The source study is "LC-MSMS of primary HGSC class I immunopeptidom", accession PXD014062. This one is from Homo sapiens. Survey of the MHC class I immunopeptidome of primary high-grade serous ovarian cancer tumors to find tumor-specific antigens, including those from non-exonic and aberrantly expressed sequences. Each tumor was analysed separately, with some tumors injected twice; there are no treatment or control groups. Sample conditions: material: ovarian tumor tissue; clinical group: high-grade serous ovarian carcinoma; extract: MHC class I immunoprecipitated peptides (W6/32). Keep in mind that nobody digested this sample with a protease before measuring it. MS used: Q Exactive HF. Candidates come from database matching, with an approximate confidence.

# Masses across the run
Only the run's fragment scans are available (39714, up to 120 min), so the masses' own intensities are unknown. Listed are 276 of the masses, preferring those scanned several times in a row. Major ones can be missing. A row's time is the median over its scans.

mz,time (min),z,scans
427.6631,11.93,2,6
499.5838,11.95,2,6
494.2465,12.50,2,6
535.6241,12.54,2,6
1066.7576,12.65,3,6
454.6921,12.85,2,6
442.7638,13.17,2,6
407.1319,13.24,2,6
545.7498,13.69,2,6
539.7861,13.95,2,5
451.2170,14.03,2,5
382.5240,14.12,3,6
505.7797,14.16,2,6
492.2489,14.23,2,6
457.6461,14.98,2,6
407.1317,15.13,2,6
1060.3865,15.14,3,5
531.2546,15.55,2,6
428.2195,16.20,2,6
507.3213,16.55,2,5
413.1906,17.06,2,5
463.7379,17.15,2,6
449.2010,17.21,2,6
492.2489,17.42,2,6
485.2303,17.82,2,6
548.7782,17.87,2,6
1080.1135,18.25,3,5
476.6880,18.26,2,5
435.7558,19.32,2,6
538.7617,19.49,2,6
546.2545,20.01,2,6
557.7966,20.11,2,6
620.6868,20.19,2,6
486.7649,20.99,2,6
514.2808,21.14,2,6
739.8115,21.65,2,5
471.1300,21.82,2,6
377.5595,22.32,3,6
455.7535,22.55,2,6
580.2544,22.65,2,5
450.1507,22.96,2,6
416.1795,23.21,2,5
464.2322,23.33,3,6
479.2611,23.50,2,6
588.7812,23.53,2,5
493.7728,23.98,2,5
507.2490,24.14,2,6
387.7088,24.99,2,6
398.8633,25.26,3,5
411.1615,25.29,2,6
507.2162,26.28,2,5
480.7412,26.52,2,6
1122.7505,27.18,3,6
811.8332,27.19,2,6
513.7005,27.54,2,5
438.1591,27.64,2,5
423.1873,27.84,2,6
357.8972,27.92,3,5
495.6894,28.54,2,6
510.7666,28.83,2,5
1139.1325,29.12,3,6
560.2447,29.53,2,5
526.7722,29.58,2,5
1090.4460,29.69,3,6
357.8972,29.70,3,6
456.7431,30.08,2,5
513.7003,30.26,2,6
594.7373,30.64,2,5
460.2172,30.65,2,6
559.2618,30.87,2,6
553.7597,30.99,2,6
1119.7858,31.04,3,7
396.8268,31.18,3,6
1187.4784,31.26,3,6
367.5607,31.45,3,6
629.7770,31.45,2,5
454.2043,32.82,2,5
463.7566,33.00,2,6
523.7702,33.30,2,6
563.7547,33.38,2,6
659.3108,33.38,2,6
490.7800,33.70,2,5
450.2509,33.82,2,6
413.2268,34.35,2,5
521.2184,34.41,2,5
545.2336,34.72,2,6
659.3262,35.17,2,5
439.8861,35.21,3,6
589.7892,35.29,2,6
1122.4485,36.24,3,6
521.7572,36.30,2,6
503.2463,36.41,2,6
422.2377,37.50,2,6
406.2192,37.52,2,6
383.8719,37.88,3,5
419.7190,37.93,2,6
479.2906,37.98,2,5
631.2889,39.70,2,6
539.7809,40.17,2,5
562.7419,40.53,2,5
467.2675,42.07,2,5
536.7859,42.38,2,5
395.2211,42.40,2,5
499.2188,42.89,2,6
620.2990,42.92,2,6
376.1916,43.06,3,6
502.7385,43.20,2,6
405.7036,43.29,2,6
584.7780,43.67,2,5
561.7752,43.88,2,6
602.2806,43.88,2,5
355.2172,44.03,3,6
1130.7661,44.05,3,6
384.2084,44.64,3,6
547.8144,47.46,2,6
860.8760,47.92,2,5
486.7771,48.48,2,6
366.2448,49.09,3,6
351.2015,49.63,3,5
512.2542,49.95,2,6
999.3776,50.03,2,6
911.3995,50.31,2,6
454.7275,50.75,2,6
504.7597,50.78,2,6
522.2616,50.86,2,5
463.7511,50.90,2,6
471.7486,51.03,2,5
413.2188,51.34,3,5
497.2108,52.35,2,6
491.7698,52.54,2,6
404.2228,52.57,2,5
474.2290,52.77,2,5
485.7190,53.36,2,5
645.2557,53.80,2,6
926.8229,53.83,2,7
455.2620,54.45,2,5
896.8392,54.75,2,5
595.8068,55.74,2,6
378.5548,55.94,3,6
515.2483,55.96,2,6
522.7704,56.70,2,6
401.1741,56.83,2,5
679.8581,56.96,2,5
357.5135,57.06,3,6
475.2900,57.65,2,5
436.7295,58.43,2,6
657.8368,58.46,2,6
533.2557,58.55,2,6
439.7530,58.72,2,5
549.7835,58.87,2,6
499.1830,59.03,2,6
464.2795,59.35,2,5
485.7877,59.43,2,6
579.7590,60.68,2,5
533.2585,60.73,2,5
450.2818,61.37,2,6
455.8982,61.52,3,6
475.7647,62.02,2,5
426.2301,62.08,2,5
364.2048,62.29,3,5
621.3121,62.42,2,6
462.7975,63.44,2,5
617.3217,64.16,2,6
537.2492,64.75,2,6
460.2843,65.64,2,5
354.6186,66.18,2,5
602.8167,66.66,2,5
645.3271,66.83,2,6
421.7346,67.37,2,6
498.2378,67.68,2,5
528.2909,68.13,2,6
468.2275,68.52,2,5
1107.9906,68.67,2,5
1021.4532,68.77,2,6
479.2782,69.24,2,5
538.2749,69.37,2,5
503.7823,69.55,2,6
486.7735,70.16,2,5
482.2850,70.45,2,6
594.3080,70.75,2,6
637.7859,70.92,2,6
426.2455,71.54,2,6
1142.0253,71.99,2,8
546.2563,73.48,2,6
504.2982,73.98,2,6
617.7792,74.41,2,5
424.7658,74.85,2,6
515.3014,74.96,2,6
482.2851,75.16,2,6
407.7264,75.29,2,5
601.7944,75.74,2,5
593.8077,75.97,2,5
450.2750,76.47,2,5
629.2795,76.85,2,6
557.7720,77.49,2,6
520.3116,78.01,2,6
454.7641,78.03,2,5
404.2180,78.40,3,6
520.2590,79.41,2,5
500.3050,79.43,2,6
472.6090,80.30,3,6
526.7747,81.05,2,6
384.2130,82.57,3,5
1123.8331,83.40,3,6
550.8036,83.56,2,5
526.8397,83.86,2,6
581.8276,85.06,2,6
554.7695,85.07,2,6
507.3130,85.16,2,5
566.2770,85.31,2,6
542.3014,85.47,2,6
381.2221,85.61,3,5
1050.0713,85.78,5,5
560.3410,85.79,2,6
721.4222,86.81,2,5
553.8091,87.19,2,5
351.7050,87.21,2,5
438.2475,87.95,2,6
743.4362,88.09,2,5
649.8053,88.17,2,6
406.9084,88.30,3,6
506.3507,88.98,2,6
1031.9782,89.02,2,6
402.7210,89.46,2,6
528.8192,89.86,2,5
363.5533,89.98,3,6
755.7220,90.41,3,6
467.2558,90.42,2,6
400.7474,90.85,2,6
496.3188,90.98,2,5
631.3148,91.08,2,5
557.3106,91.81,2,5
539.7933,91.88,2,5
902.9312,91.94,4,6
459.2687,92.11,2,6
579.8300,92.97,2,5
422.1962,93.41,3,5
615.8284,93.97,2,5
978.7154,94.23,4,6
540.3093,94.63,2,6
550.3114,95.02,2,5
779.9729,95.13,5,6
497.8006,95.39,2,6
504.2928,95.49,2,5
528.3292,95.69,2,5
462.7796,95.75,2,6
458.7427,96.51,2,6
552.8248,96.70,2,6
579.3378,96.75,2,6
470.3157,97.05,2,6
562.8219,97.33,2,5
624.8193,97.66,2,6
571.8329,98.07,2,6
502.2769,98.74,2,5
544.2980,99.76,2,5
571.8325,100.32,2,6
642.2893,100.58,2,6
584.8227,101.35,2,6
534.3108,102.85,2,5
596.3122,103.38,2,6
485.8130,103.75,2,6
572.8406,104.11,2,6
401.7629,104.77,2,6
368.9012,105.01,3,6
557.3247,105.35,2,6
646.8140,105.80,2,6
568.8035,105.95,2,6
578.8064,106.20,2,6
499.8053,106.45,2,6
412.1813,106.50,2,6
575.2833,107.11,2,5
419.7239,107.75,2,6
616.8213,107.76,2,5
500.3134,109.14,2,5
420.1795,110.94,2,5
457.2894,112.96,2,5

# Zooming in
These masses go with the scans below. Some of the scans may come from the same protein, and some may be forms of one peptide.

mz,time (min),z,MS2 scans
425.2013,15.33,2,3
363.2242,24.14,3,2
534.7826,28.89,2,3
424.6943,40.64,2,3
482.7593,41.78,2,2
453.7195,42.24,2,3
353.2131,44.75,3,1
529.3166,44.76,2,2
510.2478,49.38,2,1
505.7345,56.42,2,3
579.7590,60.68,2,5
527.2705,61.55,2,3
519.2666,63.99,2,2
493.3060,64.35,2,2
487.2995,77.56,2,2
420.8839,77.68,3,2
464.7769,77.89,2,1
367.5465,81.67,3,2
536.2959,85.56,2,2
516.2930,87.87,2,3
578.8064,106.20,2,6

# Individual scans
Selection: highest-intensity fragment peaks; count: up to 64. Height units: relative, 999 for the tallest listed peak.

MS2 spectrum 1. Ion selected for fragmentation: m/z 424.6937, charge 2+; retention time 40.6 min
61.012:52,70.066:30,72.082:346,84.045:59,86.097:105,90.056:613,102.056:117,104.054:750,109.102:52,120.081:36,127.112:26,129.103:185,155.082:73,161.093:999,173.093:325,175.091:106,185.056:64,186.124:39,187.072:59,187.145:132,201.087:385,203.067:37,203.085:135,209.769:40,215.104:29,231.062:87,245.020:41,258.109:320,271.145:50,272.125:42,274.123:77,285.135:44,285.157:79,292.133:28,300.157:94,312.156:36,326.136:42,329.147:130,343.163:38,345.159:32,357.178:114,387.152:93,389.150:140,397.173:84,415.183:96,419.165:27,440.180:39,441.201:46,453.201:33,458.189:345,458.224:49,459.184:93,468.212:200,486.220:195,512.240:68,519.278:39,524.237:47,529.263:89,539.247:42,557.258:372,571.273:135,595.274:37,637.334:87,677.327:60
Assignment: AEVDAAMAA, near certain, 99%
From: Heterogeneous nuclear ribonucleoproteins A2/B1 (HNRNPA2B1, P22626)
Fragment ions:
61.012:52 unknown,70.066:30 unknown,72.082:346 imm(V),84.045:59 imm(E-H2O),86.097:105 unknown,90.056:613 y1,102.056:117 imm(E),104.054:750 imm(M),109.102:52 unknown,120.081:36 unknown,127.112:26 unknown,129.103:185 unknown,155.082:73 unknown,161.093:999 y2,173.093:325 a2,175.091:106 internal-AM-CO,185.056:64 unknown,186.124:39 unknown,187.072:59 internal-DA,187.145:132 unknown,201.087:385 b2,203.067:37 unknown,203.085:135 internal-AM,209.769:40 unknown,215.104:29 internal-VD,231.062:87 unknown,245.020:41 unknown,258.109:320 internal-DAA,271.145:50 unknown,272.125:42 unknown,274.123:77 y3-H2O,285.135:44 unknown,285.157:79 unknown,292.133:28 y3,300.157:94 b3,312.156:36 unknown,326.136:42 unknown,329.147:130 unknown,343.163:38 unknown,345.159:32 y4-H2O,357.178:114 internal-VDAA,387.152:93 unknown,389.150:140 internal-DAAM,397.173:84 b4-H2O,415.183:96 b4,419.165:27 unknown,440.180:39 unknown,441.201:46 unknown,453.201:33 unknown,458.189:345 unknown,458.224:49 a5,459.184:93 unknown,468.212:200 b5-H2O,486.220:195 b5,512.240:68 unknown,519.278:39 unknown,524.237:47 unknown,529.263:89 a6,539.247:42 b6-H2O,557.258:372 b6,571.273:135 unknown,595.274:37 unknown,637.334:87 unknown,677.327:60 unknown

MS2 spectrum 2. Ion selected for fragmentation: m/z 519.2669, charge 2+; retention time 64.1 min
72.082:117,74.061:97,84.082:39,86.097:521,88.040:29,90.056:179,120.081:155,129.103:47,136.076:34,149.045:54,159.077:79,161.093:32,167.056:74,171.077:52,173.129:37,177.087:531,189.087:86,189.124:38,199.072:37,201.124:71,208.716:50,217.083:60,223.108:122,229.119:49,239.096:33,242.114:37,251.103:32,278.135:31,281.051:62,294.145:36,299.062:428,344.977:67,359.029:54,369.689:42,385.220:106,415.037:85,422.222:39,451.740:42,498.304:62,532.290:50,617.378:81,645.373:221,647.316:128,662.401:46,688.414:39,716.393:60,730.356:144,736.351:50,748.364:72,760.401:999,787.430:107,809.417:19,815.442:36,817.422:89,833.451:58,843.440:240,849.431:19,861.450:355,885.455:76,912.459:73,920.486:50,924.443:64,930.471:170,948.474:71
Assignment: IDRLFDTSA, near certain, 99%
From: Exocyst complex component 7 (EXOC7, Q9UPT5)
Fragment ions:
72.082:117 unknown,74.061:97 imm(T),84.082:39 unknown,86.097:521 imm(L/I),88.040:29 imm(D),90.056:179 y1,120.081:155 imm(F),129.103:47 unknown,136.076:34 unknown,149.045:54 unknown,159.077:79 y2-H2O,161.093:32 internal-TS-CO,167.056:74 unknown,171.077:52 internal-TS-H2O,173.129:37 unknown,177.087:531 y2,189.087:86 internal-TS,189.124:38 unknown,199.072:37 internal-DT-H2O,201.124:71 a2,208.716:50 unknown,217.083:60 internal-DT,223.108:122 unknown,229.119:49 b2,239.096:33 unknown,242.114:37 unknown,251.103:32 unknown,278.135:31 y3,281.051:62 unknown,294.145:36 unknown,299.062:428 unknown,344.977:67 unknown,359.029:54 unknown,369.689:42 unknown,385.220:106 b3,415.037:85 unknown,422.222:39 b7-H2O^2+,451.740:42 unknown,498.304:62 b4,532.290:50 internal-DRLF,617.378:81 a5,645.373:221 b5,647.316:128 unknown,662.401:46 unknown,688.414:39 unknown,716.393:60 unknown,730.356:144 unknown,736.351:50 unknown,748.364:72 unknown,760.401:999 b6,787.430:107 unknown,809.417:19 y7,815.442:36 unknown,817.422:89 unknown,833.451:58 a7,843.440:240 b7-H2O,849.431:19 unknown,861.450:355 b7,885.455:76 unknown,912.459:73 unknown,920.486:50 a8,924.443:64 y8,930.471:170 b8-H2O,948.474:71 b8

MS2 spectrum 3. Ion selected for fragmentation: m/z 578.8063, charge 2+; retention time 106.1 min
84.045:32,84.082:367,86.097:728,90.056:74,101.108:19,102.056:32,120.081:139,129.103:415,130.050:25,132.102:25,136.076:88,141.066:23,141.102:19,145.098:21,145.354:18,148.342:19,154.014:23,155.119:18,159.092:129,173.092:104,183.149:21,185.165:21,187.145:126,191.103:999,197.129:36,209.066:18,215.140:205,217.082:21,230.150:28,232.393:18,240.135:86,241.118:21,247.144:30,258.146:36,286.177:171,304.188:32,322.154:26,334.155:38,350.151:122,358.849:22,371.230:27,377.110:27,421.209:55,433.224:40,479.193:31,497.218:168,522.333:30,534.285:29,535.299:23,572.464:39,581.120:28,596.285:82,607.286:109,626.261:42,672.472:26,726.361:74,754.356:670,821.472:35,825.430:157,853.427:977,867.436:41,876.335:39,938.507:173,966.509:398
Assignment: KEYWFVLTA, near certain, 99%
From: Dynamin-2 (DNM2, P50570) (or a close relative)
Fragment ions:
84.045:32 imm(E-H2O),84.082:367 imm(K-NH3),86.097:728 imm(L/I),90.056:74 y1,101.108:19 a1,102.056:32 imm(E),120.081:139 imm(F),129.103:415 unknown,130.050:25 unknown,132.102:25 unknown,136.076:88 imm(Y),141.066:23 unknown,141.102:19 unknown,145.098:21 unknown,145.354:18 unknown,148.342:19 unknown,154.014:23 unknown,155.119:18 unknown,159.092:129 imm(W),173.092:104 y2-H2O,183.149:21 unknown,185.165:21 unknown,187.145:126 internal-LT-CO,191.103:999 y2,197.129:36 internal-LT-H2O,209.066:18 unknown,215.140:205 internal-LT,217.082:21 unknown,230.150:28 a2,232.393:18 unknown,240.135:86 b2-H2O,241.118:21 b2-NH3,247.144:30 internal-FV,258.146:36 b2,286.177:171 y3-H2O,304.188:32 y3,322.154:26 internal-YW-CO,334.155:38 internal-WF,350.151:122 internal-YW,358.849:22 unknown,371.230:27 unknown,377.110:27 unknown,421.209:55 b3,433.224:40 internal-WFV,479.193:31 internal-EYW,497.218:168 internal-YWF,522.333:30 unknown,534.285:29 b8^2+,535.299:23 unknown,572.464:39 unknown,581.120:28 unknown,596.285:82 internal-YWFV,607.286:109 b4,626.261:42 internal-EYWF,672.472:26 unknown,726.361:74 a5,754.356:670 b5,821.472:35 unknown,825.430:157 a6,853.427:977 b6,867.436:41 unknown,876.335:39 unknown,938.507:173 unknown,966.509:398 b7

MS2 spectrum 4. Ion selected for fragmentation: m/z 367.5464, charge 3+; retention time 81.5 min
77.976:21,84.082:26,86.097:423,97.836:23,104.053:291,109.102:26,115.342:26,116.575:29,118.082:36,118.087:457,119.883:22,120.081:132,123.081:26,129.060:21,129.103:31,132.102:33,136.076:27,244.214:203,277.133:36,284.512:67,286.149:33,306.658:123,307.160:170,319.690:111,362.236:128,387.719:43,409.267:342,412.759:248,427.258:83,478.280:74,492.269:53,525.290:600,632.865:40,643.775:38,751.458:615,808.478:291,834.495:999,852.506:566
Assignment: RRPDLLTMV, near certain, 99%
From: Astrocytic phosphoprotein PEA-15 (PEA15, Q15121)
Fragment ions:
77.976:21 unknown,84.082:26 unknown,86.097:423 imm(L/I),97.836:23 unknown,104.053:291 imm(M),109.102:26 unknown,115.342:26 unknown,116.575:29 unknown,118.082:36 unknown,118.087:457 y1,119.883:22 unknown,120.081:132 unknown,123.081:26 unknown,129.060:21 unknown,129.103:31 unknown,132.102:33 unknown,136.076:27 unknown,244.214:203 unknown,277.133:36 unknown,284.512:67 unknown,286.149:33 unknown,306.658:123 unknown,307.160:170 unknown,319.690:111 b5^2+,362.236:128 unknown,387.719:43 unknown,409.267:342 unknown,412.759:248 unknown,427.258:83 unknown,478.280:74 unknown,492.269:53 unknown,525.290:600 b4,632.865:40 unknown,643.775:38 unknown,751.458:615 b6,808.478:291 unknown,834.495:999 b7-H2O,852.506:566 b7

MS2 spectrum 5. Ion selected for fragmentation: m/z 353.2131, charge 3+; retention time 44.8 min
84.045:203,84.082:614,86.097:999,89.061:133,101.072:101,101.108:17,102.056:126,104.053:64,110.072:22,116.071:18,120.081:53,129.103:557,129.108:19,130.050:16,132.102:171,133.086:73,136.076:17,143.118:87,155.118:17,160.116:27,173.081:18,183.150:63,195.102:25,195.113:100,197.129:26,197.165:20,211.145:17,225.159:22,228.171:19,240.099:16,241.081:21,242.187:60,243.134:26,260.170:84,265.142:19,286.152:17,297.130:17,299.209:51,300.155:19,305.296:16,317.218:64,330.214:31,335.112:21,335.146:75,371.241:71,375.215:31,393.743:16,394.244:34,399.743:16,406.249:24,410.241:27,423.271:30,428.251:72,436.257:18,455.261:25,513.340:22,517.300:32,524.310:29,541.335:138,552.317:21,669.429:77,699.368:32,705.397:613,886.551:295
Assignment: KVAELKQEL, near certain, 99%
From: Myocardin-related transcription factor A (MRTFA, Q969V6)
Fragment ions:
84.045:203 imm(E-H2O),84.082:614 imm(K-NH3),86.097:999 imm(L/I),89.061:133 unknown,101.072:101 imm(Q),101.108:17 a1,102.056:126 imm(E),104.053:64 unknown,110.072:22 unknown,116.071:18 unknown,120.081:53 unknown,129.103:557 unknown,129.108:19 unknown,130.050:16 unknown,132.102:171 y1,133.086:73 unknown,136.076:17 unknown,143.118:87 unknown,155.118:17 unknown,160.116:27 unknown,173.081:18 unknown,183.150:63 unknown,195.102:25 unknown,195.113:100 unknown,197.129:26 unknown,197.165:20 unknown,211.145:17 b2-NH3,225.159:22 unknown,228.171:19 b2,240.099:16 unknown,241.081:21 unknown,242.187:60 unknown,243.134:26 y2-H2O,260.170:84 unknown,265.142:19 unknown,286.152:17 unknown,297.130:17 unknown,299.209:51 b3,300.155:19 internal-VAE,305.296:16 unknown,317.218:64 unknown,330.214:31 unknown,335.112:21 unknown,335.146:75 unknown,371.241:71 unknown,375.215:31 unknown,393.743:16 unknown,394.244:34 unknown,399.743:16 unknown,406.249:24 unknown,410.241:27 b4-H2O,423.271:30 unknown,428.251:72 b4,436.257:18 unknown,455.261:25 b8-NH3^2+,513.340:22 a5,517.300:32 y4,524.310:29 b5-NH3,541.335:138 b5,552.317:21 unknown,669.429:77 b6,699.368:32 unknown,705.397:613 unknown,886.551:295 unknown

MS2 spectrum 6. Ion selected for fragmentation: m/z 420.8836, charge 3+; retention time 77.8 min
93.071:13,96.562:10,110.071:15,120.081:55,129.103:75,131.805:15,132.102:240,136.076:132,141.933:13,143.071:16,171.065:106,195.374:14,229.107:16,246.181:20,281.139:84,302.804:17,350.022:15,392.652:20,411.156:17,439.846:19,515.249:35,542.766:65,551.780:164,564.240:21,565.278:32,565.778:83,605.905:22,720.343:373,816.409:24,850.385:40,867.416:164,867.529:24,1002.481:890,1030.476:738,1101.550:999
Assignment: REYDRFYVI, near certain, 98%
From: Zinc finger protein 277 (ZNF277, Q9NRM2)
Fragment ions:
93.071:13 unknown,96.562:10 unknown,110.071:15 unknown,120.081:55 imm(F),129.103:75 unknown,131.805:15 unknown,132.102:240 y1,136.076:132 imm(Y),141.933:13 unknown,143.071:16 unknown,171.065:106 unknown,195.374:14 unknown,229.107:16 unknown,246.181:20 unknown,281.139:84 unknown,302.804:17 unknown,350.022:15 unknown,392.652:20 unknown,411.156:17 unknown,439.846:19 unknown,515.249:35 unknown,542.766:65 unknown,551.780:164 unknown,564.240:21 b4,565.278:32 b8^2+,565.778:83 unknown,605.905:22 unknown,720.343:373 b5,816.409:24 unknown,850.385:40 b6-NH3,867.416:164 b6,867.529:24 unknown,1002.481:890 a7,1030.476:738 b7,1101.550:999 unknown

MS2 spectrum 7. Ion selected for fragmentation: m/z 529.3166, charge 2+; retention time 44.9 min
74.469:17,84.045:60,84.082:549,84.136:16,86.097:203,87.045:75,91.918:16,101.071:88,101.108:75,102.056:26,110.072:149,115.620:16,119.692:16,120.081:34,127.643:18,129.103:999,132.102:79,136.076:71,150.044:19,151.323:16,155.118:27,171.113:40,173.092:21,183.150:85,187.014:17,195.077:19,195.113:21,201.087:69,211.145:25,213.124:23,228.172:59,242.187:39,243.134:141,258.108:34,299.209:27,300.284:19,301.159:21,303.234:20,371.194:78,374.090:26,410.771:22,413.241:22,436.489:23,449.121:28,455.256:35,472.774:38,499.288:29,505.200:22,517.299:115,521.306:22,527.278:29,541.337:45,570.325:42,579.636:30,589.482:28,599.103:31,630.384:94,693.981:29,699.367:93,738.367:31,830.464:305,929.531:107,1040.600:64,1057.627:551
The same neutral mass as scan 5, at another charge and at about the same time. Shared peaks include that scan's b2, b3, b5, y1 and y4.
Assignment: KVAELKQEL, near certain, 99%
From: Myocardin-related transcription factor A (MRTFA, Q969V6)
Fragment ions:
74.469:17 unknown,84.045:60 imm(E-H2O),84.082:549 imm(K-NH3),84.136:16 unknown,86.097:203 imm(L/I),87.045:75 unknown,91.918:16 unknown,101.071:88 imm(Q),101.108:75 a1,102.056:26 imm(E),110.072:149 unknown,115.620:16 unknown,119.692:16 unknown,120.081:34 unknown,127.643:18 unknown,129.103:999 unknown,132.102:79 y1,136.076:71 unknown,150.044:19 unknown,151.323:16 unknown,155.118:27 unknown,171.113:40 unknown,173.092:21 unknown,183.150:85 unknown,187.014:17 unknown,195.077:19 unknown,195.113:21 unknown,201.087:69 unknown,211.145:25 b2-NH3,213.124:23 unknown,228.172:59 b2,242.187:39 unknown,243.134:141 y2-H2O,258.108:34 unknown,299.209:27 b3,300.284:19 unknown,301.159:21 unknown,303.234:20 unknown,371.194:78 y3-H2O,374.090:26 unknown,410.771:22 unknown,413.241:22 internal-VAEL,436.489:23 unknown,449.121:28 unknown,455.256:35 b8-NH3^2+,472.774:38 unknown,499.288:29 y4-H2O,505.200:22 unknown,517.299:115 y4,521.306:22 unknown,527.278:29 unknown,541.337:45 b5,570.325:42 unknown,579.636:30 unknown,589.482:28 unknown,599.103:31 unknown,630.384:94 y5,693.981:29 unknown,699.367:93 unknown,738.367:31 unknown,830.464:305 y7,929.531:107 y8,1040.600:64 unknown,1057.627:551 parent

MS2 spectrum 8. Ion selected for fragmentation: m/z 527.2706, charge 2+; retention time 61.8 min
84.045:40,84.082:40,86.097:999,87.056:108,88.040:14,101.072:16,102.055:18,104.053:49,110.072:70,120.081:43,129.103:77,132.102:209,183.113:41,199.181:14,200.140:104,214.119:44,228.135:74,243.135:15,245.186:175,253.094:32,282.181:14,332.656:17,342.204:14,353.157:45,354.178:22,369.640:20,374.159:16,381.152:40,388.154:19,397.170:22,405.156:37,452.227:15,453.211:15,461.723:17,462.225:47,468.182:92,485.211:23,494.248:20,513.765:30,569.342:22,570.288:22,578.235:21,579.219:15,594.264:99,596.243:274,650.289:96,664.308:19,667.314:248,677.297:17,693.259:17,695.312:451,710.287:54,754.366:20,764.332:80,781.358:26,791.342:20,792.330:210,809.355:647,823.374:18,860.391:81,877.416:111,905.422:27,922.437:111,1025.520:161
Assignment: SQHDQVNLL, near certain, 99%
From: Nuclear receptor subfamily 1 group D member 2 (NR1D2, Q14995)
Fragment ions:
84.045:40 imm(Q-NH3),84.082:40 unknown,86.097:999 imm(L/I),87.056:108 imm(N),88.040:14 imm(D),101.072:16 imm(Q),102.055:18 unknown,104.053:49 unknown,110.072:70 imm(H),120.081:43 unknown,129.103:77 unknown,132.102:209 y1,183.113:41 unknown,199.181:14 unknown,200.140:104 internal-QV-CO,214.119:44 internal-VN,228.135:74 internal-QV,243.135:15 unknown,245.186:175 y2,253.094:32 internal-HD,282.181:14 unknown,332.656:17 unknown,342.204:14 y3-NH3,353.157:45 b3,354.178:22 unknown,369.640:20 unknown,374.159:16 unknown,381.152:40 internal-QHD,388.154:19 unknown,397.170:22 unknown,405.156:37 unknown,452.227:15 unknown,453.211:15 b8-NH3^2+,461.723:17 b8^2+,462.225:47 unknown,468.182:92 b4,485.211:23 unknown,494.248:20 unknown,513.765:30 unknown,569.342:22 unknown,570.288:22 unknown,578.235:21 b5-H2O,579.219:15 b5-NH3,594.264:99 unknown,596.243:274 b5,650.289:96 unknown,664.308:19 unknown,667.314:248 a6,677.297:17 b6-H2O,693.259:17 unknown,695.312:451 b6,710.287:54 unknown,754.366:20 unknown,764.332:80 unknown,781.358:26 a7,791.342:20 b7-H2O,792.330:210 b7-NH3,809.355:647 b7,823.374:18 unknown,860.391:81 unknown,877.416:111 unknown,905.422:27 unknown,922.437:111 b8,1025.520:161 unknown

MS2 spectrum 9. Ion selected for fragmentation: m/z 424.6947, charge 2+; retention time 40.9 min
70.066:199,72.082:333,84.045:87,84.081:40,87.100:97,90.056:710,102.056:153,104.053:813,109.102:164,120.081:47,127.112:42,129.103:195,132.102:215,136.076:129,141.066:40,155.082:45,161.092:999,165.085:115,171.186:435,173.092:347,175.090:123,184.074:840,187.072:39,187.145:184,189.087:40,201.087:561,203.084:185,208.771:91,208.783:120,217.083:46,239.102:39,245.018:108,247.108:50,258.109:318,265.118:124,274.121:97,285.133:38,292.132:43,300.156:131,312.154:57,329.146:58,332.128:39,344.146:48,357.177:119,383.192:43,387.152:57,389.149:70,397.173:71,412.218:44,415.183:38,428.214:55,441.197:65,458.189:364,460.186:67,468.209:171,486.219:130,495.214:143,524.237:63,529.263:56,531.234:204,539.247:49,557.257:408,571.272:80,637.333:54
Same precursor as scan 1 and at about the same time. Recurring here: that scan's b2, b3, b4, b5, b6, y1, y2 and y3.
Assignment: AEVDAAMAA, near certain, 99%
From: Heterogeneous nuclear ribonucleoproteins A2/B1 (HNRNPA2B1, P22626)
Fragment ions:
70.066:199 unknown,72.082:333 imm(V),84.045:87 imm(E-H2O),84.081:40 unknown,87.100:97 unknown,90.056:710 y1,102.056:153 imm(E),104.053:813 imm(M),109.102:164 unknown,120.081:47 unknown,127.112:42 unknown,129.103:195 unknown,132.102:215 unknown,136.076:129 unknown,141.066:40 unknown,155.082:45 unknown,161.092:999 y2,165.085:115 unknown,171.186:435 unknown,173.092:347 a2,175.090:123 internal-AM-CO,184.074:840 unknown,187.072:39 internal-DA,187.145:184 unknown,189.087:40 unknown,201.087:561 b2,203.084:185 internal-AM,208.771:91 unknown,208.783:120 unknown,217.083:46 unknown,239.102:39 unknown,245.018:108 unknown,247.108:50 unknown,258.109:318 internal-DAA,265.118:124 unknown,274.121:97 y3-H2O,285.133:38 unknown,292.132:43 y3,300.156:131 b3,312.154:57 unknown,329.146:58 unknown,332.128:39 unknown,344.146:48 internal-EVD,357.177:119 internal-VDAA,383.192:43 unknown,387.152:57 unknown,389.149:70 internal-DAAM,397.173:71 b4-H2O,412.218:44 unknown,415.183:38 b4,428.214:55 unknown,441.197:65 unknown,458.189:364 unknown,460.186:67 unknown,468.209:171 b5-H2O,486.219:130 b5,495.214:143 unknown,524.237:63 unknown,529.263:56 a6,531.234:204 unknown,539.247:49 b6-H2O,557.257:408 b6,571.272:80 unknown,637.333:54 unknown

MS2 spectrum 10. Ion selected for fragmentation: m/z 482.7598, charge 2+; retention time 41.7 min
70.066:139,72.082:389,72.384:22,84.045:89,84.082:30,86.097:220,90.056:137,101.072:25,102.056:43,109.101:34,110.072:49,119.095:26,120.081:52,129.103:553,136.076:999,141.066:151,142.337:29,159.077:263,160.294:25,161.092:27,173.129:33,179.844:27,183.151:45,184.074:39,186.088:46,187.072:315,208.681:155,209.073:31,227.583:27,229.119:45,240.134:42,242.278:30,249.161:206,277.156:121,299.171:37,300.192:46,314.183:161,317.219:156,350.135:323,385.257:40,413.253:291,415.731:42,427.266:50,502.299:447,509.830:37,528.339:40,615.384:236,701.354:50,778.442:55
Assignment: GEYLGQKVA, near certain, 99%
From: Megakaryocyte-associated tyrosine-protein kinase (MATK, P42679)
Fragment ions:
70.066:139 unknown,72.082:389 imm(V),72.384:22 unknown,84.045:89 imm(E-H2O),84.082:30 imm(K-NH3),86.097:220 imm(L/I),90.056:137 y1,101.072:25 imm(Q),102.056:43 imm(E),109.101:34 unknown,110.072:49 unknown,119.095:26 unknown,120.081:52 unknown,129.103:553 unknown,136.076:999 imm(Y),141.066:151 unknown,142.337:29 unknown,159.077:263 a2,160.294:25 unknown,161.092:27 unknown,173.129:33 unknown,179.844:27 unknown,183.151:45 unknown,184.074:39 unknown,186.088:46 internal-GQ,187.072:315 b2,208.681:155 unknown,209.073:31 unknown,227.583:27 unknown,229.119:45 unknown,240.134:42 unknown,242.278:30 unknown,249.161:206 internal-YL-CO,277.156:121 internal-YL,299.171:37 internal-LGQ,300.192:46 y3-NH3,314.183:161 internal-GQK,317.219:156 y3,350.135:323 b3,385.257:40 unknown,413.253:291 internal-GQKV,415.731:42 unknown,427.266:50 y4-H2O,502.299:447 y5,509.830:37 unknown,528.339:40 unknown,615.384:236 y6,701.354:50 unknown,778.442:55 y7

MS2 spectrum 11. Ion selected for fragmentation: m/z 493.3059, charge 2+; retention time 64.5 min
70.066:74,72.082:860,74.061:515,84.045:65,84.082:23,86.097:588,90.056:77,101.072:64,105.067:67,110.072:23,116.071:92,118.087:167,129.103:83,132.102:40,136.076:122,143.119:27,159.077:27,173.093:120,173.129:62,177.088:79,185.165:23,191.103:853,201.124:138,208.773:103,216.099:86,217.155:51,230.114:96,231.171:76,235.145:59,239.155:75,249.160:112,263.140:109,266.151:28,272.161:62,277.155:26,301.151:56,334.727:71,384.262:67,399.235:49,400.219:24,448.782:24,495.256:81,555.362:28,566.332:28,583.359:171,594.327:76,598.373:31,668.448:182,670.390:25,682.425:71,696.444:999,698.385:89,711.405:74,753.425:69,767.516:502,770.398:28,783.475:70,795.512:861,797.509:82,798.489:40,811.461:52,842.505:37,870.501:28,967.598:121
Assignment: none found

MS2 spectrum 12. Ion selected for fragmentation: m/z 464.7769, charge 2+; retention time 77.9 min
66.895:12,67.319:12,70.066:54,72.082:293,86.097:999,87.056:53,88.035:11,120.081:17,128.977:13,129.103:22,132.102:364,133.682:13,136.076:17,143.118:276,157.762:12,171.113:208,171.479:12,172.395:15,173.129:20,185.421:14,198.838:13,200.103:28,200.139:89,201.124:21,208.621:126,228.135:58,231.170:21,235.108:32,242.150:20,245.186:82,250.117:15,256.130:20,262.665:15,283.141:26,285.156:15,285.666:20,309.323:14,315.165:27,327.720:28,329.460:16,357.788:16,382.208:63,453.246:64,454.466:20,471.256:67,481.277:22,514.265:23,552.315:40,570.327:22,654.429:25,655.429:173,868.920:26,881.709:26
Assignment: AVAQTVNLL, near certain, 99%
From: Negative elongation factor C/D (NELFCD, Q8IXH7)
Fragment ions:
66.895:12 unknown,67.319:12 unknown,70.066:54 unknown,72.082:293 imm(V),86.097:999 imm(L/I),87.056:53 imm(N),88.035:11 unknown,120.081:17 unknown,128.977:13 unknown,129.103:22 unknown,132.102:364 y1,133.682:13 unknown,136.076:17 unknown,143.118:276 a2,157.762:12 unknown,171.113:208 b2,171.479:12 unknown,172.395:15 unknown,173.129:20 internal-TV-CO,185.421:14 unknown,198.838:13 unknown,200.103:28 internal-AQ,200.139:89 internal-NL-CO,201.124:21 internal-TV,208.621:126 unknown,228.135:58 internal-NL,231.170:21 unknown,235.108:32 unknown,242.150:20 b3,245.186:82 y2,250.117:15 unknown,256.130:20 unknown,262.665:15 unknown,283.141:26 unknown,285.156:15 unknown,285.666:20 unknown,309.323:14 unknown,315.165:27 internal-TVN,327.720:28 unknown,329.460:16 unknown,357.788:16 unknown,382.208:63 unknown,453.246:64 b5-H2O,454.466:20 unknown,471.256:67 b5,481.277:22 unknown,514.265:23 unknown,552.315:40 b6-H2O,570.327:22 b6,654.429:25 unknown,655.429:173 unknown,868.920:26 unknown,881.709:26 unknown

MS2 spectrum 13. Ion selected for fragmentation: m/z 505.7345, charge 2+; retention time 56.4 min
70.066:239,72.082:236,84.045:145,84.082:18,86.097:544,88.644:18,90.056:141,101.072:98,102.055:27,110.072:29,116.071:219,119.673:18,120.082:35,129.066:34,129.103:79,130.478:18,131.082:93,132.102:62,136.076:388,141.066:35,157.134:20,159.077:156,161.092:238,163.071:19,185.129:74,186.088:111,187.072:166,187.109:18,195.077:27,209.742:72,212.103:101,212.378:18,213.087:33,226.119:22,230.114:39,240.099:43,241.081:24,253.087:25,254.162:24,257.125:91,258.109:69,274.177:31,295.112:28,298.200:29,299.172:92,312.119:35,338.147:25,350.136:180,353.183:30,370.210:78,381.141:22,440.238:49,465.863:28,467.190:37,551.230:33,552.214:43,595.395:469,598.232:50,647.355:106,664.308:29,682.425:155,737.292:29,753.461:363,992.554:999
Assignment: GEYMAGQLAA, near certain, 99%
From: Threonylcarbamoyladenosine tRNA methylthiotransferase (CDKAL1, Q5VV42)
Fragment ions:
70.066:239 unknown,72.082:236 unknown,84.045:145 imm(E-H2O),84.082:18 unknown,86.097:544 imm(L/I),88.644:18 unknown,90.056:141 y1,101.072:98 imm(Q),102.055:27 imm(E),110.072:29 unknown,116.071:219 unknown,119.673:18 unknown,120.082:35 unknown,129.066:34 unknown,129.103:79 unknown,130.478:18 unknown,131.082:93 unknown,132.102:62 unknown,136.076:388 imm(Y),141.066:35 unknown,157.134:20 unknown,159.077:156 a2,161.092:238 y2,163.071:19 unknown,185.129:74 unknown,186.088:111 unknown,187.072:166 b2,187.109:18 unknown,195.077:27 unknown,209.742:72 unknown,212.103:101 unknown,212.378:18 unknown,213.087:33 unknown,226.119:22 unknown,230.114:39 unknown,240.099:43 unknown,241.081:24 unknown,253.087:25 unknown,254.162:24 unknown,257.125:91 internal-AGQ,258.109:69 unknown,274.177:31 y3,295.112:28 unknown,298.200:29 unknown,299.172:92 internal-GQL,312.119:35 unknown,338.147:25 unknown,350.136:180 b3,353.183:30 unknown,370.210:78 internal-AGQL,381.141:22 unknown,440.238:49 unknown,465.863:28 unknown,467.190:37 unknown,551.230:33 unknown,552.214:43 b5,595.395:469 unknown,598.232:50 unknown,647.355:106 unknown,664.308:29 unknown,682.425:155 unknown,737.292:29 b7,753.461:363 unknown,992.554:999 unknown

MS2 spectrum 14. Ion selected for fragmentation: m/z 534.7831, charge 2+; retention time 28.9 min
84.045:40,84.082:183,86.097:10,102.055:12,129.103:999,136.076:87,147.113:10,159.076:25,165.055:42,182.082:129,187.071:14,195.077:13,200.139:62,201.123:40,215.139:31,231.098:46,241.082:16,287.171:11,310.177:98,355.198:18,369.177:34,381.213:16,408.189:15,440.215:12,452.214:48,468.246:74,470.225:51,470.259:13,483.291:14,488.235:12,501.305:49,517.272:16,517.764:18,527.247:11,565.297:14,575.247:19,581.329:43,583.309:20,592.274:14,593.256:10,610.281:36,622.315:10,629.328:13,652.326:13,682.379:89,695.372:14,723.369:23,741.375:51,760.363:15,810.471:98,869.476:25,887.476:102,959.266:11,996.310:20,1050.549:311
Assignment: EEKTISAKY, near certain, 99%
From: Myosin-9 (MYH9, P35579)
Fragment ions:
84.045:40 imm(E-H2O),84.082:183 imm(K-NH3),86.097:10 imm(L/I),102.055:12 a1,129.103:999 unknown,136.076:87 imm(Y),147.113:10 unknown,159.076:25 unknown,165.055:42 unknown,182.082:129 y1,187.071:14 unknown,195.077:13 unknown,200.139:62 unknown,201.123:40 unknown,215.139:31 unknown,231.098:46 a2,241.082:16 b2-H2O,287.171:11 internal-SAK,310.177:98 y2,355.198:18 unknown,369.177:34 b3-H2O,381.213:16 y3,408.189:15 unknown,440.215:12 unknown,452.214:48 unknown,468.246:74 y4,470.225:51 b4-H2O,470.259:13 y8^2+,483.291:14 unknown,488.235:12 b4,501.305:49 unknown,517.272:16 unknown,517.764:18 unknown,527.247:11 unknown,565.297:14 unknown,575.247:19 unknown,581.329:43 y5,583.309:20 b5-H2O,592.274:14 unknown,593.256:10 unknown,610.281:36 unknown,622.315:10 unknown,629.328:13 unknown,652.326:13 unknown,682.379:89 y6,695.372:14 unknown,723.369:23 unknown,741.375:51 b7-H2O,760.363:15 unknown,810.471:98 y7,869.476:25 b8-H2O,887.476:102 b8,959.266:11 unknown,996.310:20 unknown,1050.549:311 unknown

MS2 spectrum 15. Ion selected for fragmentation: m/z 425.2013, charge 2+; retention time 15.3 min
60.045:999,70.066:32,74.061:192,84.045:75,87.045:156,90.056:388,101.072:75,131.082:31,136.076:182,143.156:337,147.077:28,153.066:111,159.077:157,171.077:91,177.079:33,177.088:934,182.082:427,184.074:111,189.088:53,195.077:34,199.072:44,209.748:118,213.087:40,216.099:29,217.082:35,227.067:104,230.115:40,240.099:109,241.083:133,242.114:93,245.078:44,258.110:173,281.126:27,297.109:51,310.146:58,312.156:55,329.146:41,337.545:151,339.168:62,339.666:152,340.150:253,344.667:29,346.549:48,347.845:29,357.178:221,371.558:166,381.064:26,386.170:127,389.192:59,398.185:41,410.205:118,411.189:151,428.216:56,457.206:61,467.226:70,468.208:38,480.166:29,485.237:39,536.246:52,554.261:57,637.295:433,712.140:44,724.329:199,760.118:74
Assignment: QEVAGSTSA, near certain, 99%
From: UPF0688 protein C1orf174 (C1orf174, Q8IYL3)
Fragment ions:
60.045:999 imm(S),70.066:32 unknown,74.061:192 imm(T),84.045:75 imm(E-H2O),87.045:156 unknown,90.056:388 y1,101.072:75 a1,131.082:31 unknown,136.076:182 unknown,143.156:337 unknown,147.077:28 unknown,153.066:111 unknown,159.077:157 y2-H2O,171.077:91 unknown,177.079:33 unknown,177.088:934 y2,182.082:427 unknown,184.074:111 unknown,189.088:53 unknown,195.077:34 unknown,199.072:44 unknown,209.748:118 unknown,213.087:40 unknown,216.099:29 internal-AGS,217.082:35 unknown,227.067:104 unknown,230.115:40 a2,240.099:109 b2-H2O,241.083:133 b2-NH3,242.114:93 unknown,245.078:44 unknown,258.110:173 b2,281.126:27 unknown,297.109:51 unknown,310.146:58 unknown,312.156:55 unknown,329.146:41 unknown,337.545:151 unknown,339.168:62 b3-H2O,339.666:152 unknown,340.150:253 b3-NH3,344.667:29 unknown,346.549:48 unknown,347.845:29 unknown,357.178:221 b3,371.558:166 unknown,381.064:26 unknown,386.170:127 unknown,389.192:59 unknown,398.185:41 unknown,410.205:118 b4-H2O,411.189:151 b4-NH3,428.216:56 b4,457.206:61 unknown,467.226:70 b5-H2O,468.208:38 b5-NH3,480.166:29 unknown,485.237:39 b5,536.246:52 unknown,554.261:57 b6-H2O,637.295:433 unknown,712.140:44 unknown,724.329:199 unknown,760.118:74 unknown

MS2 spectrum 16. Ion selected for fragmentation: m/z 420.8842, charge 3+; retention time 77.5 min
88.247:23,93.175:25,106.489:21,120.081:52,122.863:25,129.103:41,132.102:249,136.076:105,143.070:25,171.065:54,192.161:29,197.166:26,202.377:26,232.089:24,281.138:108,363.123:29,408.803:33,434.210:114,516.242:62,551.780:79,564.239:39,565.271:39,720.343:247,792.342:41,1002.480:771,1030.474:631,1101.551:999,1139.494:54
Same precursor as scan 6 and at about the same time. The peaks in common include that scan's b4, b5, b7, b8^2+ and y1.
Assignment: REYDRFYVI, near certain, 99%
From: Zinc finger protein 277 (ZNF277, Q9NRM2)
Fragment ions:
88.247:23 unknown,93.175:25 unknown,106.489:21 unknown,120.081:52 imm(F),122.863:25 unknown,129.103:41 unknown,132.102:249 y1,136.076:105 imm(Y),143.070:25 unknown,171.065:54 unknown,192.161:29 unknown,197.166:26 unknown,202.377:26 unknown,232.089:24 unknown,281.138:108 unknown,363.123:29 unknown,408.803:33 unknown,434.210:114 b6^2+,516.242:62 unknown,551.780:79 unknown,564.239:39 b4,565.271:39 b8^2+,720.343:247 b5,792.342:41 unknown,1002.480:771 a7,1030.474:631 b7,1101.551:999 unknown,1139.494:54 unknown

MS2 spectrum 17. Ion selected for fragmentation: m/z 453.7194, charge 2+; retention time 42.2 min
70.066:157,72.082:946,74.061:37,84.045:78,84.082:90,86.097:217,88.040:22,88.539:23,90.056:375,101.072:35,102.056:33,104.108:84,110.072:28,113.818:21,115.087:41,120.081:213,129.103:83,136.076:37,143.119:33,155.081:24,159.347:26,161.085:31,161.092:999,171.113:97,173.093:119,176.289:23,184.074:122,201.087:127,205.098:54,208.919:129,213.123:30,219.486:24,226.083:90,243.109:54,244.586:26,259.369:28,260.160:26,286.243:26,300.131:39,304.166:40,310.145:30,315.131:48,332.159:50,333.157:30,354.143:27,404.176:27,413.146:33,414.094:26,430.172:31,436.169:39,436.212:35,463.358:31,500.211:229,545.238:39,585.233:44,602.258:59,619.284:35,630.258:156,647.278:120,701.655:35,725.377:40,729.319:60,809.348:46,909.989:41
Assignment: AENQGFVAA, near certain, 99%
From: AP-5 complex subunit beta-1 (AP5B1, Q2VPB7)
Fragment ions:
70.066:157 unknown,72.082:946 imm(V),74.061:37 unknown,84.045:78 imm(E-H2O),84.082:90 unknown,86.097:217 unknown,88.040:22 unknown,88.539:23 unknown,90.056:375 y1,101.072:35 imm(Q),102.056:33 imm(E),104.108:84 unknown,110.072:28 unknown,113.818:21 unknown,115.087:41 unknown,120.081:213 imm(F),129.103:83 unknown,136.076:37 unknown,143.119:33 internal-VA-CO,155.081:24 unknown,159.347:26 unknown,161.085:31 unknown,161.092:999 y2,171.113:97 internal-VA,173.093:119 a2,176.289:23 unknown,184.074:122 unknown,201.087:127 b2,205.098:54 internal-GF,208.919:129 unknown,213.123:30 unknown,219.486:24 unknown,226.083:90 unknown,243.109:54 internal-NQ,244.586:26 unknown,259.369:28 unknown,260.160:26 y3,286.243:26 unknown,300.131:39 internal-NQG,304.166:40 internal-GFV,310.145:30 unknown,315.131:48 b3,332.159:50 unknown,333.157:30 internal-QGF,354.143:27 unknown,404.176:27 unknown,413.146:33 unknown,414.094:26 unknown,430.172:31 unknown,436.169:39 unknown,436.212:35 unknown,463.358:31 unknown,500.211:229 b5,545.238:39 unknown,585.233:44 unknown,602.258:59 unknown,619.284:35 a6,630.258:156 b6-NH3,647.278:120 b6,701.655:35 unknown,725.377:40 unknown,729.319:60 b7-NH3,809.348:46 unknown,909.989:41 unknown

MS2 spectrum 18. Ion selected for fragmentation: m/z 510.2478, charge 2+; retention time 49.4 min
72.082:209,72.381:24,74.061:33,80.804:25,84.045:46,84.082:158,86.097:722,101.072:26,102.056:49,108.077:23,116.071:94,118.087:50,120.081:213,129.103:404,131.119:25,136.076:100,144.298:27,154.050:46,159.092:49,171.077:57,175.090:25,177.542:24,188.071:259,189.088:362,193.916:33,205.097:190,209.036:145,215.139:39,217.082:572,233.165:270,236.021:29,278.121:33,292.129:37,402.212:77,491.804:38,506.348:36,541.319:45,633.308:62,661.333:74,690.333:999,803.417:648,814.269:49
Assignment: SELGGRQSW, near certain, 99%
From: Protein crumbs homolog 2 (CRB2, Q5IJ48)
Fragment ions:
72.082:209 unknown,72.381:24 unknown,74.061:33 unknown,80.804:25 unknown,84.045:46 imm(E-H2O),84.082:158 unknown,86.097:722 imm(L/I),101.072:26 imm(Q),102.056:49 imm(E),108.077:23 unknown,116.071:94 unknown,118.087:50 unknown,120.081:213 unknown,129.103:404 unknown,131.119:25 unknown,136.076:100 unknown,144.298:27 unknown,154.050:46 unknown,159.092:49 imm(W),171.077:57 unknown,175.090:25 unknown,177.542:24 unknown,188.071:259 unknown,189.088:362 a2,193.916:33 unknown,205.097:190 y1,209.036:145 unknown,215.139:39 unknown,217.082:572 b2,233.165:270 unknown,236.021:29 unknown,278.121:33 unknown,292.129:37 y2,402.212:77 y7^2+,491.804:38 unknown,506.348:36 unknown,541.319:45 unknown,633.308:62 y5,661.333:74 unknown,690.333:999 y6,803.417:648 y7,814.269:49 unknown

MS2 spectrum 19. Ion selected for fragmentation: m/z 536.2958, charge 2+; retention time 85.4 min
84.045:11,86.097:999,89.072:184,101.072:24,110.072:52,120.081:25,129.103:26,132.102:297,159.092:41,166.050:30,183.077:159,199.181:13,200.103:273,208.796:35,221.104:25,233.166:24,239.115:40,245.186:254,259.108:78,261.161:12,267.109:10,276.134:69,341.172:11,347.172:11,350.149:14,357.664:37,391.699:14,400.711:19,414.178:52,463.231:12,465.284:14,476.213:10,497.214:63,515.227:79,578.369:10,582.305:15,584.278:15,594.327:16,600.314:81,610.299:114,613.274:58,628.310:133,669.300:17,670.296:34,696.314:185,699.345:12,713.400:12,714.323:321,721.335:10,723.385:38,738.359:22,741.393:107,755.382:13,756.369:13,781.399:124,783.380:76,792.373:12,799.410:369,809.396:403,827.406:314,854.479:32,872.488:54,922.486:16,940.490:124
Assignment: AQFEHTILL, near certain, 99%
From: Methionine aminopeptidase 2 (METAP2, P50579)
Fragment ions:
84.045:11 imm(E-H2O),86.097:999 imm(L/I),89.072:184 unknown,101.072:24 imm(Q),110.072:52 imm(H),120.081:25 imm(F),129.103:26 unknown,132.102:297 y1,159.092:41 unknown,166.050:30 unknown,183.077:159 b2-NH3,199.181:13 unknown,200.103:273 b2,208.796:35 unknown,221.104:25 internal-HT-H2O,233.166:24 unknown,239.115:40 internal-HT,245.186:254 y2,259.108:78 unknown,261.161:12 unknown,267.109:10 internal-EH,276.134:69 internal-QF,341.172:11 unknown,347.172:11 b3,350.149:14 unknown,357.664:37 b6^2+,391.699:14 unknown,400.711:19 unknown,414.178:52 internal-FEH,463.231:12 unknown,465.284:14 internal-HTIL,476.213:10 b4,497.214:63 unknown,515.227:79 internal-FEHT,578.369:10 y5-H2O,582.305:15 unknown,584.278:15 unknown,594.327:16 unknown,600.314:81 unknown,610.299:114 unknown,613.274:58 b5,628.310:133 unknown,669.300:17 unknown,670.296:34 unknown,696.314:185 b6-H2O,699.345:12 unknown,713.400:12 unknown,714.323:321 b6,721.335:10 unknown,723.385:38 unknown,738.359:22 unknown,741.393:107 unknown,755.382:13 unknown,756.369:13 unknown,781.399:124 unknown,783.380:76 unknown,792.373:12 unknown,799.410:369 a7,809.396:403 b7-H2O,827.406:314 b7,854.479:32 y7-H2O,872.488:54 y7,922.486:16 b8-H2O,940.490:124 b8

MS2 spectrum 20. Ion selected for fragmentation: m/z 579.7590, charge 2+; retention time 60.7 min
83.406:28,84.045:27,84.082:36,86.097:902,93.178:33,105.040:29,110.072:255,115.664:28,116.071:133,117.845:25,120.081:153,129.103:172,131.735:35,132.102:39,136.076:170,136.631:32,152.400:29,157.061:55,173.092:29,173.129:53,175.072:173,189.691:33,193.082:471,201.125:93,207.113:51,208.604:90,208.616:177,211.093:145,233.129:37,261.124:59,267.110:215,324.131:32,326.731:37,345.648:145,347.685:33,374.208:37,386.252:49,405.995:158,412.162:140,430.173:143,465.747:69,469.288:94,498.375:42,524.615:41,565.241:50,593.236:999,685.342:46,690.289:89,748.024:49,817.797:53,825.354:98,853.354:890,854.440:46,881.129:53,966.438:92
Assignment: HEYYPYLSS, near certain, 99%
From: Transcription factor PU.1 (SPI1, P17947)
Fragment ions:
83.406:28 unknown,84.045:27 imm(E-H2O),84.082:36 unknown,86.097:902 imm(L/I),93.178:33 unknown,105.040:29 unknown,110.072:255 imm(H),115.664:28 unknown,116.071:133 unknown,117.845:25 unknown,120.081:153 unknown,129.103:172 unknown,131.735:35 unknown,132.102:39 unknown,136.076:170 imm(Y),136.631:32 unknown,152.400:29 unknown,157.061:55 unknown,173.092:29 unknown,173.129:53 internal-LS-CO,175.072:173 y2-H2O,189.691:33 unknown,193.082:471 y2,201.125:93 internal-LS,207.113:51 unknown,208.604:90 unknown,208.616:177 unknown,211.093:145 unknown,233.129:37 internal-YP-CO,261.124:59 internal-YP,267.110:215 b2,324.131:32 unknown,326.731:37 unknown,345.648:145 b5^2+,347.685:33 unknown,374.208:37 internal-PYL,386.252:49 unknown,405.995:158 unknown,412.162:140 b3-H2O,430.173:143 b3,465.747:69 unknown,469.288:94 unknown,498.375:42 unknown,524.615:41 unknown,565.241:50 a4,593.236:999 b4,685.342:46 unknown,690.289:89 b5,748.024:49 unknown,817.797:53 unknown,825.354:98 a6,853.354:890 b6,854.440:46 unknown,881.129:53 unknown,966.438:92 b7

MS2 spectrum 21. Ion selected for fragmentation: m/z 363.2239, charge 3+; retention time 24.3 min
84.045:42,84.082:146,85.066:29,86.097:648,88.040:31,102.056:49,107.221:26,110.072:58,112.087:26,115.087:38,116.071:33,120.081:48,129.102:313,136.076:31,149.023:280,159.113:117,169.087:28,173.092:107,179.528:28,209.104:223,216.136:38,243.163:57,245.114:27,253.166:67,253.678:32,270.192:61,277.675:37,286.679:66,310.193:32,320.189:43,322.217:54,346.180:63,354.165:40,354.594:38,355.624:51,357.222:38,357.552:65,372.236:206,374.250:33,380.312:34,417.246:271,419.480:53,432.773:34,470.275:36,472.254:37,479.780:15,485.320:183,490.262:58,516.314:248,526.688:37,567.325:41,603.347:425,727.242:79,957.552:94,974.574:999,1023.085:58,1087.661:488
Assignment: IRSKSVREL, very likely, 95%
From: Inositol 1,4,5-trisphosphate-gated calcium channel ITPR1 (ITPR1, Q14643)
Fragment ions:
84.045:42 imm(E-H2O),84.082:146 imm(K-NH3),85.066:29 unknown,86.097:648 imm(L/I),88.040:31 unknown,102.056:49 imm(E),107.221:26 unknown,110.072:58 unknown,112.087:26 imm(R-NH3),115.087:38 unknown,116.071:33 unknown,120.081:48 unknown,129.102:313 unknown,136.076:31 unknown,149.023:280 unknown,159.113:117 unknown,169.087:28 unknown,173.092:107 unknown,179.528:28 unknown,209.104:223 unknown,216.136:38 internal-SK,243.163:57 b4^2+,245.114:27 unknown,253.166:67 b2-NH3,253.678:32 unknown,270.192:61 b2,277.675:37 b5-H2O^2+,286.679:66 b5^2+,310.193:32 unknown,320.189:43 unknown,322.217:54 unknown,346.180:63 unknown,354.165:40 unknown,354.594:38 unknown,355.624:51 unknown,357.222:38 b3,357.552:65 parent-NH3^3+,372.236:206 internal-RSK,374.250:33 unknown,380.312:34 unknown,417.246:271 y3,419.480:53 unknown,432.773:34 unknown,470.275:36 b8-NH3^2+,472.254:37 internal-SVRE,479.780:15 unknown,485.320:183 b4,490.262:58 unknown,516.314:248 y4,526.688:37 unknown,567.325:41 unknown,603.347:425 y5,727.242:79 unknown,957.552:94 y8-NH3,974.574:999 y8,1023.085:58 unknown,1087.661:488 parent

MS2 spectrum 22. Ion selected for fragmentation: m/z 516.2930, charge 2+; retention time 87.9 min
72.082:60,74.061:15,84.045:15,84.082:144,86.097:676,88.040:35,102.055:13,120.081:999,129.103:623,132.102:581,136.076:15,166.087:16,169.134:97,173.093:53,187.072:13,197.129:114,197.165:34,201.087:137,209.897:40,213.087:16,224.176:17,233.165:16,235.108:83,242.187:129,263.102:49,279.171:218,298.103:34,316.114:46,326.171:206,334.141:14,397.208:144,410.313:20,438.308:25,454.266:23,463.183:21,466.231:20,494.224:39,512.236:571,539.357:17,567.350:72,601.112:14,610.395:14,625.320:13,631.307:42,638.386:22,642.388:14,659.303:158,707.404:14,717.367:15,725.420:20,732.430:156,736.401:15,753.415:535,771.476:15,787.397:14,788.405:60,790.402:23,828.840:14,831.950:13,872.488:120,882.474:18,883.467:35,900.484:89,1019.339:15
Assignment: KIPVEADFL, near certain, 99%
From: Caspase-7 (CASP7, P55210) (or a close relative)
Fragment ions:
72.082:60 imm(V),74.061:15 unknown,84.045:15 imm(E-H2O),84.082:144 imm(K-NH3),86.097:676 imm(L/I),88.040:35 imm(D),102.055:13 imm(E),120.081:999 imm(F),129.103:623 unknown,132.102:581 y1,136.076:15 unknown,166.087:16 unknown,169.134:97 internal-PV-CO,173.093:53 internal-EA-CO,187.072:13 internal-AD,197.129:114 internal-PV,197.165:34 unknown,201.087:137 internal-EA,209.897:40 unknown,213.087:16 unknown,224.176:17 b2-H2O,233.165:16 unknown,235.108:83 internal-DF-CO,242.187:129 b2,263.102:49 internal-DF,279.171:218 y2,298.103:34 internal-EAD-H2O,316.114:46 internal-EAD,326.171:206 internal-PVE,334.141:14 internal-ADF,397.208:144 internal-PVEA,410.313:20 a4,438.308:25 b4,454.266:23 unknown,463.183:21 internal-EADF,466.231:20 unknown,494.224:39 unknown,512.236:571 internal-PVEAD,539.357:17 a5,567.350:72 b5,601.112:14 unknown,610.395:14 a6,625.320:13 unknown,631.307:42 unknown,638.386:22 b6,642.388:14 unknown,659.303:158 internal-PVEADF,707.404:14 unknown,717.367:15 unknown,725.420:20 a7,732.430:156 unknown,736.401:15 unknown,753.415:535 b7,771.476:15 unknown,787.397:14 unknown,788.405:60 unknown,790.402:23 y7,828.840:14 unknown,831.950:13 unknown,872.488:120 a8,882.474:18 b8-H2O,883.467:35 unknown,900.484:89 b8,1019.339:15 unknown

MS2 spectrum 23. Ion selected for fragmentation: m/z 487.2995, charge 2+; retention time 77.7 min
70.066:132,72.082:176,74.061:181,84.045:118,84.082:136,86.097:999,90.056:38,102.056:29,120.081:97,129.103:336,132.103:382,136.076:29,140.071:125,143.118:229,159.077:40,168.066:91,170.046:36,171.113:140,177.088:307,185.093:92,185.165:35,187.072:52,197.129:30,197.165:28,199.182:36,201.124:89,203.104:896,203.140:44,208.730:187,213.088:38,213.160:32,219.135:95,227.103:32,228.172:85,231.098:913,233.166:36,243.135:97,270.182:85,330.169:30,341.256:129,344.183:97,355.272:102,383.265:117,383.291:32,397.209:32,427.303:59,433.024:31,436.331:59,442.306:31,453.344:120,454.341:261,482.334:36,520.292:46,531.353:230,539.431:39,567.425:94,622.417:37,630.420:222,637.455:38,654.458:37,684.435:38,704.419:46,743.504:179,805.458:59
Assignment: TEIVKILSA, near certain, 99%
From: Protein diaphanous homolog 2 (DIAPH2, O60879)
Fragment ions:
70.066:132 unknown,72.082:176 imm(V),74.061:181 a1,84.045:118 imm(E-H2O),84.082:136 imm(K-NH3),86.097:999 imm(L/I),90.056:38 y1,102.056:29 imm(E),120.081:97 unknown,129.103:336 unknown,132.103:382 unknown,136.076:29 unknown,140.071:125 unknown,143.118:229 unknown,159.077:40 y2-H2O,168.066:91 unknown,170.046:36 unknown,171.113:140 unknown,177.088:307 y2,185.093:92 unknown,185.165:35 internal-IV-CO,187.072:52 unknown,197.129:30 unknown,197.165:28 unknown,199.182:36 unknown,201.124:89 internal-LS,203.104:896 a2,203.140:44 unknown,208.730:187 unknown,213.088:38 b2-H2O,213.160:32 internal-IV,219.135:95 unknown,227.103:32 unknown,228.172:85 internal-VK,231.098:913 b2,233.166:36 unknown,243.135:97 internal-EI,270.182:85 unknown,330.169:30 unknown,341.256:129 internal-IVK,344.183:97 b3,355.272:102 internal-KIL,383.265:117 unknown,383.291:32 unknown,397.209:32 unknown,427.303:59 unknown,433.024:31 unknown,436.331:59 unknown,442.306:31 internal-KILS,453.344:120 unknown,454.341:261 internal-IVKI,482.334:36 unknown,520.292:46 unknown,531.353:230 y5,539.431:39 unknown,567.425:94 unknown,622.417:37 unknown,630.420:222 y6,637.455:38 unknown,654.458:37 unknown,684.435:38 b6,704.419:46 unknown,743.504:179 y7,805.458:59 unknown

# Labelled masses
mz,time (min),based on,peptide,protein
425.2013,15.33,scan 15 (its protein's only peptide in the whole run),QEVAGSTSA,C1orf174 (rests on one peptide)
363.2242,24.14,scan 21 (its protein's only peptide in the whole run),IRSKSVREL,ITPR1 (rests on one peptide)
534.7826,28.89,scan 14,EEKTISAKY,MYH9
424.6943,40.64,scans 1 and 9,AEVDAAMAA,HNRNPA2B1
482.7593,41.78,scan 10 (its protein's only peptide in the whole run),GEYLGQKVA,MATK (rests on one peptide)
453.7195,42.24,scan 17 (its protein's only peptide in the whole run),AENQGFVAA,AP5B1 (rests on one peptide)
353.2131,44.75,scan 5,KVAELKQEL,MRTFA
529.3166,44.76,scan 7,KVAELKQEL,MRTFA
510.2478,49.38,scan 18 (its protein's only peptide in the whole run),SELGGRQSW,CRB2 (rests on one peptide)
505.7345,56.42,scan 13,GEYMAGQLAA,CDKAL1
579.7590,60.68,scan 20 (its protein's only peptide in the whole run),HEYYPYLSS,SPI1 (rests on one peptide)
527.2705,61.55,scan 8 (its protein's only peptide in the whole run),SQHDQVNLL,NR1D2 (rests on one peptide)
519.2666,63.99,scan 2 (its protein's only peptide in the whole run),IDRLFDTSA,EXOC7 (rests on one peptide)
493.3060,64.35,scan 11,unknown,-
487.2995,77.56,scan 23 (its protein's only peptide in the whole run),TEIVKILSA,DIAPH2 (rests on one peptide)
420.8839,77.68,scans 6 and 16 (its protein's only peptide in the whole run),REYDRFYVI,ZNF277 (rests on one peptide)
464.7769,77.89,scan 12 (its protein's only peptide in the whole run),AVAQTVNLL,NELFCD (rests on one peptide)
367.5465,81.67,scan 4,RRPDLLTMV,PEA15
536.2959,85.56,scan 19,AQFEHTILL,METAP2
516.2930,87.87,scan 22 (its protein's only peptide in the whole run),KIPVEADFL,CASP7 (or a close relative) (rests on one peptide)
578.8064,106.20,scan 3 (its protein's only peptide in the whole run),KEYWFVLTA,DNM2 (or a close relative) (rests on one peptide)